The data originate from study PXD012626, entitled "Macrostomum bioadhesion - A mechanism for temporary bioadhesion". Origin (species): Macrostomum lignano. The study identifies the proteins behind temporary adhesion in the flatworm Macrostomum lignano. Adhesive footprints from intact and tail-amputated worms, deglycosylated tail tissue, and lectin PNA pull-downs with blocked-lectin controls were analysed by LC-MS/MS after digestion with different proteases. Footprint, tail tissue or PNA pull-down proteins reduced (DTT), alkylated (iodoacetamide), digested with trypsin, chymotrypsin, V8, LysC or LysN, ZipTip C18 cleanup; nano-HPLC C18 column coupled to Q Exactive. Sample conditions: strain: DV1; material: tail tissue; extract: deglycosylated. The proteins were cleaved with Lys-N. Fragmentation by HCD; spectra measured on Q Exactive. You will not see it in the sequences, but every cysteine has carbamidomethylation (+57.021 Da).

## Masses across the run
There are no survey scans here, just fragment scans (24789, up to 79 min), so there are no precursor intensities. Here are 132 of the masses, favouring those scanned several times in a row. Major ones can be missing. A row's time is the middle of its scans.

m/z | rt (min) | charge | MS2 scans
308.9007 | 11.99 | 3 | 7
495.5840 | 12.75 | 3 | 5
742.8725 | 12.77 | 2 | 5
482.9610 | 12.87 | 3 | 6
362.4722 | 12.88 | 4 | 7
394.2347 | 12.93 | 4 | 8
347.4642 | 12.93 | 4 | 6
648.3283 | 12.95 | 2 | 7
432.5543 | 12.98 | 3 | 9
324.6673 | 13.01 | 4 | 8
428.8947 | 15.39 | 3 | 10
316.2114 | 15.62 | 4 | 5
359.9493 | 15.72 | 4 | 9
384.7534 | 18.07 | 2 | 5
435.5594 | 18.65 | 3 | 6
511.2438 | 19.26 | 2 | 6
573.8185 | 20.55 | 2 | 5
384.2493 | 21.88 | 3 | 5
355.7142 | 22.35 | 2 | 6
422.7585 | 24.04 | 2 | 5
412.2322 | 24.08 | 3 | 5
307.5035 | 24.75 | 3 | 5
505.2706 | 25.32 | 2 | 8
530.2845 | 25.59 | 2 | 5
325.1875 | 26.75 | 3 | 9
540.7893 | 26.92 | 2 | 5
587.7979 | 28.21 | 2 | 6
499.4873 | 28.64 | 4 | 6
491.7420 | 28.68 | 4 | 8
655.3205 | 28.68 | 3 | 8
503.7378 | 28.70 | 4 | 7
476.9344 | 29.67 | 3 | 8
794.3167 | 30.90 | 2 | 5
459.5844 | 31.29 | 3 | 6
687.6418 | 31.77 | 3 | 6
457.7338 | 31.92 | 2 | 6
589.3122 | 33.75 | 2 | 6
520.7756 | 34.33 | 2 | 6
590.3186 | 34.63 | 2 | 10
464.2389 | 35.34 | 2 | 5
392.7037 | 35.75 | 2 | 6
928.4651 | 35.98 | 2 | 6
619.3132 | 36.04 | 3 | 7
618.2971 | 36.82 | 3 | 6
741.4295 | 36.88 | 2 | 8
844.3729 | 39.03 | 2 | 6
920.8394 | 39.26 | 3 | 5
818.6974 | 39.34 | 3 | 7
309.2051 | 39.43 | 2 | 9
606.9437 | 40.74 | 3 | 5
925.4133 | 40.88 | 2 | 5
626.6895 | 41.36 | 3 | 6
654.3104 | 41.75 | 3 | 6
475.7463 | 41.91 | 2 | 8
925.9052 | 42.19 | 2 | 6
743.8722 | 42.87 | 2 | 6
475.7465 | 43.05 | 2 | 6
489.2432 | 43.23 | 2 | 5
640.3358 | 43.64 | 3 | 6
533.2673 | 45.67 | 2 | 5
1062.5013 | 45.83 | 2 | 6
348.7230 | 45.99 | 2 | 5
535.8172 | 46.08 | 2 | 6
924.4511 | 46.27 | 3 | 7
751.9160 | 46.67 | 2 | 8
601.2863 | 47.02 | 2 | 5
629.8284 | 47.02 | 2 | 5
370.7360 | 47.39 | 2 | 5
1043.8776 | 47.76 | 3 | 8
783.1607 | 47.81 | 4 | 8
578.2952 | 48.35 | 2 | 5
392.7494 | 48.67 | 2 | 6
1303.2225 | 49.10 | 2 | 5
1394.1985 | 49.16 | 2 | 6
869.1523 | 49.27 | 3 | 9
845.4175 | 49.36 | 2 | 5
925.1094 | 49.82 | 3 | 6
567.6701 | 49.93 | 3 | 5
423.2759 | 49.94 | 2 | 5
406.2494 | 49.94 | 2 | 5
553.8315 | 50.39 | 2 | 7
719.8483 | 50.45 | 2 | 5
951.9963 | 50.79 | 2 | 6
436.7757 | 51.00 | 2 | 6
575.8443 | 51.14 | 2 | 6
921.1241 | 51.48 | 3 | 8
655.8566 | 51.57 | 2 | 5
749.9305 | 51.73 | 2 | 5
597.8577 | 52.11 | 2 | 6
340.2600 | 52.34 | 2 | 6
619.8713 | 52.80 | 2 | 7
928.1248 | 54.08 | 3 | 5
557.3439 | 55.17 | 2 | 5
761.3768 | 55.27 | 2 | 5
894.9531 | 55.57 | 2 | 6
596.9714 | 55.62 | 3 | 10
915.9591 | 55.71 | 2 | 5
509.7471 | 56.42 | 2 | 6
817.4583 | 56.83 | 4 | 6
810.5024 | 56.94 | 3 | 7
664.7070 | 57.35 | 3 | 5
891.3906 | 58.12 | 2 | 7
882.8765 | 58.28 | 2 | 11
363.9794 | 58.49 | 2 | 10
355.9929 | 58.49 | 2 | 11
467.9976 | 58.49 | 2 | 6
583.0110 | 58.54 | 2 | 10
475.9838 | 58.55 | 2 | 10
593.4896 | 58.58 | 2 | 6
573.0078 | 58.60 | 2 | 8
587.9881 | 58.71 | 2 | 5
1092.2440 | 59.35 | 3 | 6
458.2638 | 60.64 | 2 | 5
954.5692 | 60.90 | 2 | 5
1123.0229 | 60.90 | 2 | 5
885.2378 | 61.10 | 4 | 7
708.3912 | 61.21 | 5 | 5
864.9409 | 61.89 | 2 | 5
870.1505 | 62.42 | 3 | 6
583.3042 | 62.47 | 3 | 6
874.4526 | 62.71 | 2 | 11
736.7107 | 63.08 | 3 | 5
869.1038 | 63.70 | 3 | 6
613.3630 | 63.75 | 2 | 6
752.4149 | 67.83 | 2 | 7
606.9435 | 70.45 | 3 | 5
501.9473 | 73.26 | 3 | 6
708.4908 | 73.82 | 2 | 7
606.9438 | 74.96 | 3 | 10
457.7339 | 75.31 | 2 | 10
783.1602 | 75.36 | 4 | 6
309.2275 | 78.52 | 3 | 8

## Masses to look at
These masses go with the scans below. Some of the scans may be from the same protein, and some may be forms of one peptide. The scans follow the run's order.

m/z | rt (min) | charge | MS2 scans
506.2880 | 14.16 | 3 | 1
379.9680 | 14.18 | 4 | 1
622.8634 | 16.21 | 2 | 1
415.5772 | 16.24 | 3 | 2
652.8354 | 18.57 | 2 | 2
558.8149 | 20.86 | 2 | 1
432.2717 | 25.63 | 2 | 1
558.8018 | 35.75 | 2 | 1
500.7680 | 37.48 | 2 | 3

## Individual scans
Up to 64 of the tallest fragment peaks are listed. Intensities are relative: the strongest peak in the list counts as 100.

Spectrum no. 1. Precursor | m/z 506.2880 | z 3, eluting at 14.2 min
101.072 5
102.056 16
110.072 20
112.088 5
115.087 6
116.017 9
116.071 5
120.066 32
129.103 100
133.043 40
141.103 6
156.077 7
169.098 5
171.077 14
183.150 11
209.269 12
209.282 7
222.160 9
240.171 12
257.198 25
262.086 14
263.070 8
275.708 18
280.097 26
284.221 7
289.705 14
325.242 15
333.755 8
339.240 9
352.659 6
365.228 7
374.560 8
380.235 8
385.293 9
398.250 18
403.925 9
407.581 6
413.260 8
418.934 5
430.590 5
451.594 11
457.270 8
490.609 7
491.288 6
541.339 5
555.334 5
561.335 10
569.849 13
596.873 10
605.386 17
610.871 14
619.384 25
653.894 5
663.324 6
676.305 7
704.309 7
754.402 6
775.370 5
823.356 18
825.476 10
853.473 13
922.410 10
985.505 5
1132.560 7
Proposed sequence: KKKPIVCRQVCT [99%]
From: VWFA domain-containing protein (A0A1I8JFZ9)
Peak annotations: Q immonium = 101.072, y(1)-H2O = 102.056, R-NH3 immonium = 112.088, y(1) = 120.066, b(2)++ = 129.103, C(cam) immonium = 133.043, b(2)-NH3 = 240.171, b(2) = 257.198, y(2)-H2O = 262.086, y(2) = 280.097, b(5)-NH3++ = 289.705, b(6)-NH3++ = 339.240, b(3) = 385.293, b(9)-NH3++ = 561.335, b(9)++ = 569.849, b(10)-NH3++ = 610.871, b(10)++ = 619.384, y(5) = 663.324, int PIVCRQ = 754.402, y(6) = 823.356, y(9) = 1132.560

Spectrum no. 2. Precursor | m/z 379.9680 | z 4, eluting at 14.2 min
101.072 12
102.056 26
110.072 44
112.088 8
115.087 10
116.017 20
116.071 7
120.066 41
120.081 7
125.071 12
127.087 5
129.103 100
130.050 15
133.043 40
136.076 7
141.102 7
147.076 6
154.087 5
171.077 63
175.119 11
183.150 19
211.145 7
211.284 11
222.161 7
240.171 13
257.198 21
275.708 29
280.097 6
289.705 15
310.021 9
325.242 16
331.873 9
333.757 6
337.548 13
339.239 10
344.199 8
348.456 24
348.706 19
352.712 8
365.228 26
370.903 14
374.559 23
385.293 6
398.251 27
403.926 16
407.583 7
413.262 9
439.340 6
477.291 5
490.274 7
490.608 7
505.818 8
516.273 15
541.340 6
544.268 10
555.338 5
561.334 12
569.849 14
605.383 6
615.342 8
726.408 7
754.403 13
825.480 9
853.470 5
The same neutral mass as scan 1, at another charge and at about the same time. Shared peaks include that scan's b(2), b(2)++, b(3), b(9)++, y(1) and y(2).
Proposed sequence: KKKPIVCRQVCT [99%]
From: VWFA domain-containing protein (A0A1I8JFZ9)
Peak annotations: Q immonium = 101.072, y(1)-H2O = 102.056, R-NH3 immonium = 112.088, y(1) = 120.066, b(2)++ = 129.103, C(cam) immonium = 133.043, b(2)-NH3 = 240.171, b(2) = 257.198, y(2) = 280.097, b(5)-NH3++ = 289.705, b(8)+++ = 337.548, b(6)-NH3++ = 339.239, b(3) = 385.293, b(10)+++ = 413.262, b(8)++ = 505.818, int VCRQ = 544.268, b(9)-NH3++ = 561.334, b(9)++ = 569.849, int PIVCRQ = 754.403

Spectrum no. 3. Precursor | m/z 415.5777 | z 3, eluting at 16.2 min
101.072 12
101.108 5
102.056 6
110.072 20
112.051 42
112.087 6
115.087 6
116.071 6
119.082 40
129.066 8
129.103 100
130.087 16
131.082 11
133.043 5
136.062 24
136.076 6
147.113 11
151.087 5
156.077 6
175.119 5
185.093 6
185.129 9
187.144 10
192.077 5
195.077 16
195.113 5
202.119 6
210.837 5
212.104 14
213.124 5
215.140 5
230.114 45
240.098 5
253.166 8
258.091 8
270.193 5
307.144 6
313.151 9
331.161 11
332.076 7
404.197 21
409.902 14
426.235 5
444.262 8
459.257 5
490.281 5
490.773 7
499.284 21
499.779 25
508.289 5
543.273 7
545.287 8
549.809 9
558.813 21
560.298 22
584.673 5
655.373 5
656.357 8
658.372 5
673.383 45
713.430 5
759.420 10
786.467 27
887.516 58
Proposed sequence: KTQTIIRPCK [99%]
From: VWFA domain-containing protein (A0A1I8JFZ9)
Peak annotations: Q immonium = 101.072, a(1) = 101.108, R-NH3 immonium = 112.087, y(1)-H2O = 129.103, y(1)-NH3 = 130.087, C(cam) immonium = 133.043, y(1) = 147.113, b(2)-NH3 = 213.124, y(2) = 307.144, int TQT-H2O = 313.151, int TQT = 331.161, y(3) = 404.197, prec-NH3+++ = 409.902, y(7)++ = 444.262, b(4) = 459.257, y(8)-H2O++ = 499.284, y(8)-NH3++ = 499.779, y(8)++ = 508.289, y(4)-NH3 = 543.273, b(9)++ = 549.809, y(9)++ = 558.813, y(4) = 560.298, y(5)-NH3 = 656.357, y(5) = 673.383, y(6) = 786.467, y(7) = 887.516

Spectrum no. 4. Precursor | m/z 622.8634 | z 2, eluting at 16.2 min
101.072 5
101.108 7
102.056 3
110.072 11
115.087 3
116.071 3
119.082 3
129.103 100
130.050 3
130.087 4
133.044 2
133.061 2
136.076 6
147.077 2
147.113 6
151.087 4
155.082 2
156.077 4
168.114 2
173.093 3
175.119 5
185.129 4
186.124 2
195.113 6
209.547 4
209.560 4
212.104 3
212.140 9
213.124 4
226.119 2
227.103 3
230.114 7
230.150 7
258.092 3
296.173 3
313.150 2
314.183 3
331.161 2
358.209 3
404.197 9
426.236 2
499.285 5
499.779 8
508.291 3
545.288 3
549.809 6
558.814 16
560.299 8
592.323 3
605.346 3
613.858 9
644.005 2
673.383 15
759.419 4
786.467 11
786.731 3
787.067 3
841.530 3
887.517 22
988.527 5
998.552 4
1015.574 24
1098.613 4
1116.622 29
Same neutral mass as scan 3, at another charge and at about the same time. Recurring here: scan 3's y(1), y(3), y(4), y(5), y(6), y(7), y(8)++ and y(9)++.
Proposed sequence: KTQTIIRPCK [99%]
From: VWFA domain-containing protein (A0A1I8JFZ9)
Peak annotations: Q immonium = 101.072, a(1) = 101.108, y(1)-H2O = 129.103, y(1)-NH3 = 130.087, C(cam) immonium = 133.044, y(1) = 147.113, int TQ-H2O = 212.104, b(2)-H2O = 212.140, b(2)-NH3 = 213.124, int TQ = 230.114, b(2) = 230.150, int PC = 258.092, int TQT-H2O = 313.150, int TQT = 331.161, b(3) = 358.209, y(3) = 404.197, y(8)-H2O++ = 499.285, y(8)-NH3++ = 499.779, y(8)++ = 508.291, b(9)++ = 549.809, y(9)++ = 558.814, y(4) = 560.299, prec-H2O++ = 613.858, y(5) = 673.383, y(6) = 786.467, b(7) = 841.530, y(7) = 887.517, y(8)-NH3 = 998.552, y(8) = 1015.574, b(9) = 1098.613, y(9) = 1116.622

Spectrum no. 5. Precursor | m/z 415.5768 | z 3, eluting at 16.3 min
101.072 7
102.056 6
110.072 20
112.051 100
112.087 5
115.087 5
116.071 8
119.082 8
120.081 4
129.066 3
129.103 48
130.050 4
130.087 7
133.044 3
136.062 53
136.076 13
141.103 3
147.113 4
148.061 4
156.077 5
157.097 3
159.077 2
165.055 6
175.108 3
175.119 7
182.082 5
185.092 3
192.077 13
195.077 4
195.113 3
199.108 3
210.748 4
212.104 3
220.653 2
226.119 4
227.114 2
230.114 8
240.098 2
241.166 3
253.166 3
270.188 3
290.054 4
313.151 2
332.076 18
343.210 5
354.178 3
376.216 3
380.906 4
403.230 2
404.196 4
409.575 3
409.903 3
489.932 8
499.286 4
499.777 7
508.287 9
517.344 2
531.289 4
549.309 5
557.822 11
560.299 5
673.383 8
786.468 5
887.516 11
Same precursor as scan 3 and at about the same time. The peaks in common include scan 3's y(1), y(3), y(4), y(5), y(6), y(7) and y(8)++.
Proposed sequence: KTQTIIRPCK [90%]
From: VWFA domain-containing protein (A0A1I8JFZ9)
Peak annotations: Q immonium = 101.072, R-NH3 immonium = 112.087, y(1)-H2O = 129.103, y(1)-NH3 = 130.087, C(cam) immonium = 133.044, y(1) = 147.113, y(3) = 404.196, prec-H2O+++ = 409.575, prec-NH3+++ = 409.903, y(8)-H2O++ = 499.286, y(8)-NH3++ = 499.777, y(8)++ = 508.287, y(4) = 560.299, y(5) = 673.383, y(6) = 786.468, y(7) = 887.516

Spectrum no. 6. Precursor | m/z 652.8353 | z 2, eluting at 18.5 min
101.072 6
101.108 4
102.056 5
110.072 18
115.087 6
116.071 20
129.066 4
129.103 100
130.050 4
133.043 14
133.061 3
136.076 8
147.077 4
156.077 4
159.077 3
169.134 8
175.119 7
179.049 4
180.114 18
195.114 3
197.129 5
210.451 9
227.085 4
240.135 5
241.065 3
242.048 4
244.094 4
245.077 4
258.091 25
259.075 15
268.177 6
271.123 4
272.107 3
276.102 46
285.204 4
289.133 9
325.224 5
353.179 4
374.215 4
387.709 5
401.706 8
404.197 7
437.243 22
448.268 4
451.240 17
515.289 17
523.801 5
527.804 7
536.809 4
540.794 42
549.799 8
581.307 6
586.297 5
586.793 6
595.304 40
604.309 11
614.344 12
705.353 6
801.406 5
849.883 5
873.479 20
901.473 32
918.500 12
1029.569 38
Proposed sequence: KRYPCPVKCP [99%]
From: VWFA domain-containing protein (A0A1I8JFZ9)
Peak annotations: a(1) = 101.108, y(1) = 116.071, C(cam) immonium = 133.043, Y immonium = 136.076, y(2)-H2O = 258.091, b(2)-NH3 = 268.177, y(2) = 276.102, b(2) = 285.204, int PVK = 325.224, b(5)++ = 353.179, b(6)++ = 401.706, y(3) = 404.197, b(3) = 448.268, b(7)++ = 451.240, b(8)++ = 515.289, b(9)-H2O++ = 586.297, b(9)-NH3++ = 586.793, b(9)++ = 595.304, b(5) = 705.353, a(7) = 873.479, b(7) = 901.473, b(8) = 1029.569

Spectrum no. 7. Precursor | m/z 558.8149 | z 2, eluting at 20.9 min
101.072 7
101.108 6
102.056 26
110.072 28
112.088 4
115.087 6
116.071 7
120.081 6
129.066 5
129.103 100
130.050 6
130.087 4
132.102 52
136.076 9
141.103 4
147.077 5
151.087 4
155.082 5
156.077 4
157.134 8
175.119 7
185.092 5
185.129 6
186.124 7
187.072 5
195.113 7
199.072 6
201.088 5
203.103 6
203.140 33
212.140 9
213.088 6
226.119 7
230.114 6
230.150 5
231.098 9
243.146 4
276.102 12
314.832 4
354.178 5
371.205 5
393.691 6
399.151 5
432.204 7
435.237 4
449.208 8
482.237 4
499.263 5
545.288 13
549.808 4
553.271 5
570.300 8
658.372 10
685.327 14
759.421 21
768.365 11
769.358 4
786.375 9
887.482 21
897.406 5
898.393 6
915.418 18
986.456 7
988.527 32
Relative to scan 5, this peptide measures about 128.09 Da lighter. Moved by the same mass: scan 5's y(3) to 276.102 (y(2) here), y(4) to 432.204 (y(3) here), y(5) to 545.288 (y(4) here), y(6) to 658.372 (y(5) here), y(7) to 759.421 (y(6) here).
Proposed sequence: KTQTIIRPC [99%]
From: VWFA domain-containing protein (A0A1I8JFZ9)
Peak annotations: Q immonium = 101.072, a(1) = 101.108, R-NH3 immonium = 112.088, b(2)-H2O = 212.140, b(2) = 230.150, y(2) = 276.102, y(6)-H2O++ = 371.205, y(3) = 432.204, y(7)-H2O++ = 435.237, y(4) = 545.288, prec-H2O++ = 549.808, y(5) = 658.372, y(6) = 759.421, y(7) = 887.482, y(8) = 988.527
Further peaks fit a co-eluting peptide: KNQQADTEAL [z=2] - y(1) = 132.102, y(2) = 203.140, b(2) = 243.146, b(4) = 499.263, b(5) = 570.300, b(6) = 685.327, b(7) = 786.375, b(8) = 915.418, b(9) = 986.456

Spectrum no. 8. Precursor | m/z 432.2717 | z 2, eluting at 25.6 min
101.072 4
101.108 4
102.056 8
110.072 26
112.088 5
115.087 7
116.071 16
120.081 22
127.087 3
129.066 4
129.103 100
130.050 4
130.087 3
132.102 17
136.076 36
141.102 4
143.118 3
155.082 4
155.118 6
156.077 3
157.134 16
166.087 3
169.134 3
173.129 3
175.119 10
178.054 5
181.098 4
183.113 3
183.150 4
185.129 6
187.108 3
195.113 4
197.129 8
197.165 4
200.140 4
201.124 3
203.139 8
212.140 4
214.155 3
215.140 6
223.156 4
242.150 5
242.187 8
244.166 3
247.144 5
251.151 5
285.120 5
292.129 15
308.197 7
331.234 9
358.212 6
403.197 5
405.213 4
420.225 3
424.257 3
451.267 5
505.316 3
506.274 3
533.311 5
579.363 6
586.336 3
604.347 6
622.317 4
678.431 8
Proposed sequence: KYQIKAL [45%]
From: VWFA domain-containing protein (A0A1I8JFZ9), if the peptide is right
Peak annotations: Q immonium = 101.072, a(1) = 101.108, y(1) = 132.102, Y immonium = 136.076, y(2)-H2O = 185.129, y(2) = 203.139, y(3) = 331.234, b(6)-NH3++ = 358.212, b(3)-NH3 = 403.197, b(3) = 420.225, a(4) = 505.316, b(4) = 533.311

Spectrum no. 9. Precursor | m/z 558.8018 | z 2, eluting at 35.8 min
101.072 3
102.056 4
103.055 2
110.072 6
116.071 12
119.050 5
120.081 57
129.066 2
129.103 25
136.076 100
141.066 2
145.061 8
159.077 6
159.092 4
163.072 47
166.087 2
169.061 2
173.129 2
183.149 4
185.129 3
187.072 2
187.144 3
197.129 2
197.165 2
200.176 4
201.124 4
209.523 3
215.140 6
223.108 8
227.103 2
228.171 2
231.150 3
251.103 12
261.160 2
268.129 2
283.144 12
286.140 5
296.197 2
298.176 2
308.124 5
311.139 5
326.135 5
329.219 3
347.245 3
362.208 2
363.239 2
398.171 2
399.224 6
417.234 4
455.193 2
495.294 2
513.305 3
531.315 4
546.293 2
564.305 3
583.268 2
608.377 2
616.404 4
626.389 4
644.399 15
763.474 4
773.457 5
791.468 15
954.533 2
Proposed sequence: KVTTTIFYSG [99%]
From: VWFA domain-containing protein (A0A1I8JFZ9)
Peak annotations: F immonium = 120.081, Y immonium = 136.076, y(2)-H2O = 145.061, y(2) = 163.072, int VT-CO = 173.129, int TI-CO = 187.144, int TI-H2O = 197.129, a(2) = 200.176, int VT = 201.124, int TI = 215.140, int YS-CO = 223.108, b(2) = 228.171, int YS = 251.103, int IF = 261.160, int FY-CO = 283.144, y(3)-H2O = 308.124, int FY = 311.139, y(3) = 326.135, b(3) = 329.219, int TIF = 362.208, int FYS = 398.171, int TTTI = 417.234, y(4)-H2O = 455.193, b(5)-H2O = 513.305, b(5) = 531.315, a(6) = 616.404, b(6)-H2O = 626.389, b(6) = 644.399, a(7) = 763.474, b(7)-H2O = 773.457, b(7) = 791.468, b(8) = 954.533

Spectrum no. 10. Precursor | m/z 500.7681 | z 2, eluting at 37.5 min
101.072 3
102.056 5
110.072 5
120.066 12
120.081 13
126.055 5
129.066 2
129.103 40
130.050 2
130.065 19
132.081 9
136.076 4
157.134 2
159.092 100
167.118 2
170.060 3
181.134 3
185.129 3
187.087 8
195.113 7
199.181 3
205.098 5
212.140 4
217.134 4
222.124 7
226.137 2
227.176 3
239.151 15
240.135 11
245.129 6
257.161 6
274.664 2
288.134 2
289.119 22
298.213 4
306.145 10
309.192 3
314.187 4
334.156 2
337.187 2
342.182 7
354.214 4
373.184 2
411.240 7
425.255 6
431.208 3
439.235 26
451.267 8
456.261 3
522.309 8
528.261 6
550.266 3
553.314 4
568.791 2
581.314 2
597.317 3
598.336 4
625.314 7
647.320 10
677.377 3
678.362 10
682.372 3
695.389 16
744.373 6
Proposed sequence: KQPPPFWT [99%]
From: VWFA domain-containing protein (A0A1I8JFZ9)
Peak annotations: Q immonium = 101.072, y(1)-H2O = 102.056, y(1) = 120.066, F immonium = 120.081, W immonium = 159.092, int PP-CO = 167.118, int PP = 195.113, b(4)-H2O++ = 217.134, b(4)++ = 226.137, b(2)-H2O = 239.151, b(2)-NH3 = 240.135, int PF = 245.129, b(2) = 257.161, b(5)++ = 274.664, y(2)-H2O = 288.134, y(2) = 306.145, int FW = 334.156, b(3)-NH3 = 337.187, int PPF = 342.182, b(3) = 354.214, int PFW = 431.208, int PPPF = 439.235, b(4) = 451.267, int PPFW = 528.261, y(4) = 550.266, int PPPFW = 625.314, y(5) = 647.320, b(6)-H2O = 677.377, b(6)-NH3 = 678.362, b(6) = 695.389, y(6) = 744.373

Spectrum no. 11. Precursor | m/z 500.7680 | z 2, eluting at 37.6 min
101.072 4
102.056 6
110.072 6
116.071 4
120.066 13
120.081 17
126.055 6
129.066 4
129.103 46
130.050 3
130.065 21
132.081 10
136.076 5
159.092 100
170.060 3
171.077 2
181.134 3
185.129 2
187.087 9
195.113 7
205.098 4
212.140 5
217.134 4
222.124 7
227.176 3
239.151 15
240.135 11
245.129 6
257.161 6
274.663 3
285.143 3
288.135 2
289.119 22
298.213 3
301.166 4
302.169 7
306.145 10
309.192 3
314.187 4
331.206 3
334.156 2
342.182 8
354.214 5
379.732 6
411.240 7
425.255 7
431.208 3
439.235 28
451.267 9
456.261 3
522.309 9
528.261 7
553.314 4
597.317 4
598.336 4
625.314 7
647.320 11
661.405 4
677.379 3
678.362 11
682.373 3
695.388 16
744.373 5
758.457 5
The same precursor as scan 10 and at about the same time. The peaks in common include scan 10's b(3), b(4), b(5)++, b(6), y(1), y(2), y(5) and y(6).
Proposed sequence: KQPPPFWT [99%]
From: VWFA domain-containing protein (A0A1I8JFZ9)
Peak annotations: Q immonium = 101.072, y(1)-H2O = 102.056, y(1) = 120.066, F immonium = 120.081, W immonium = 159.092, int PP = 195.113, b(4)-H2O++ = 217.134, b(2)-H2O = 239.151, b(2)-NH3 = 240.135, int PF = 245.129, b(2) = 257.161, b(5)++ = 274.663, y(2)-H2O = 288.135, y(2) = 306.145, int FW = 334.156, int PPF = 342.182, b(3) = 354.214, int PFW = 431.208, int PPPF = 439.235, b(4) = 451.267, int PPFW = 528.261, int PPPFW = 625.314, y(5) = 647.320, b(6)-H2O = 677.379, b(6)-NH3 = 678.362, b(6) = 695.388, y(6) = 744.373

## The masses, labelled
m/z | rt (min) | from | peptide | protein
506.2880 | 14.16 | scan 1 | KKKPIVCRQVCT | VWFA domain-containing protein (A0A1I8JFZ9)
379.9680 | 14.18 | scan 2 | KKKPIVCRQVCT | VWFA domain-containing protein (A0A1I8JFZ9)
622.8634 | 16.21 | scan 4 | KTQTIIRPCK | VWFA domain-containing protein (A0A1I8JFZ9)
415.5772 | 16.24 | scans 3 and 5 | KTQTIIRPCK | VWFA domain-containing protein (A0A1I8JFZ9)
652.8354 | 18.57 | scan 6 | KRYPCPVKCP | VWFA domain-containing protein (A0A1I8JFZ9)
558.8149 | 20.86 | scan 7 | KTQTIIRPC | VWFA domain-containing protein (A0A1I8JFZ9)
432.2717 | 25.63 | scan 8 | KYQIKAL (only a guess) | VWFA domain-containing protein (A0A1I8JFZ9), if the peptide is right
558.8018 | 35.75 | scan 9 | KVTTTIFYSG | VWFA domain-containing protein (A0A1I8JFZ9)
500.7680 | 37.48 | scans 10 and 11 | KQPPPFWT | VWFA domain-containing protein (A0A1I8JFZ9)

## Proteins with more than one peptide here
- Scans 1, 2, 3, 4, 5, 6, 7, 9, 10 and 11: 6 peptides of VWFA domain-containing protein (A0A1I8JFZ9). These scans cover residues 911-930, 980-987, 1045-1054 and 1060-1071 of its 5061 residues. Scan 8 may belong here too.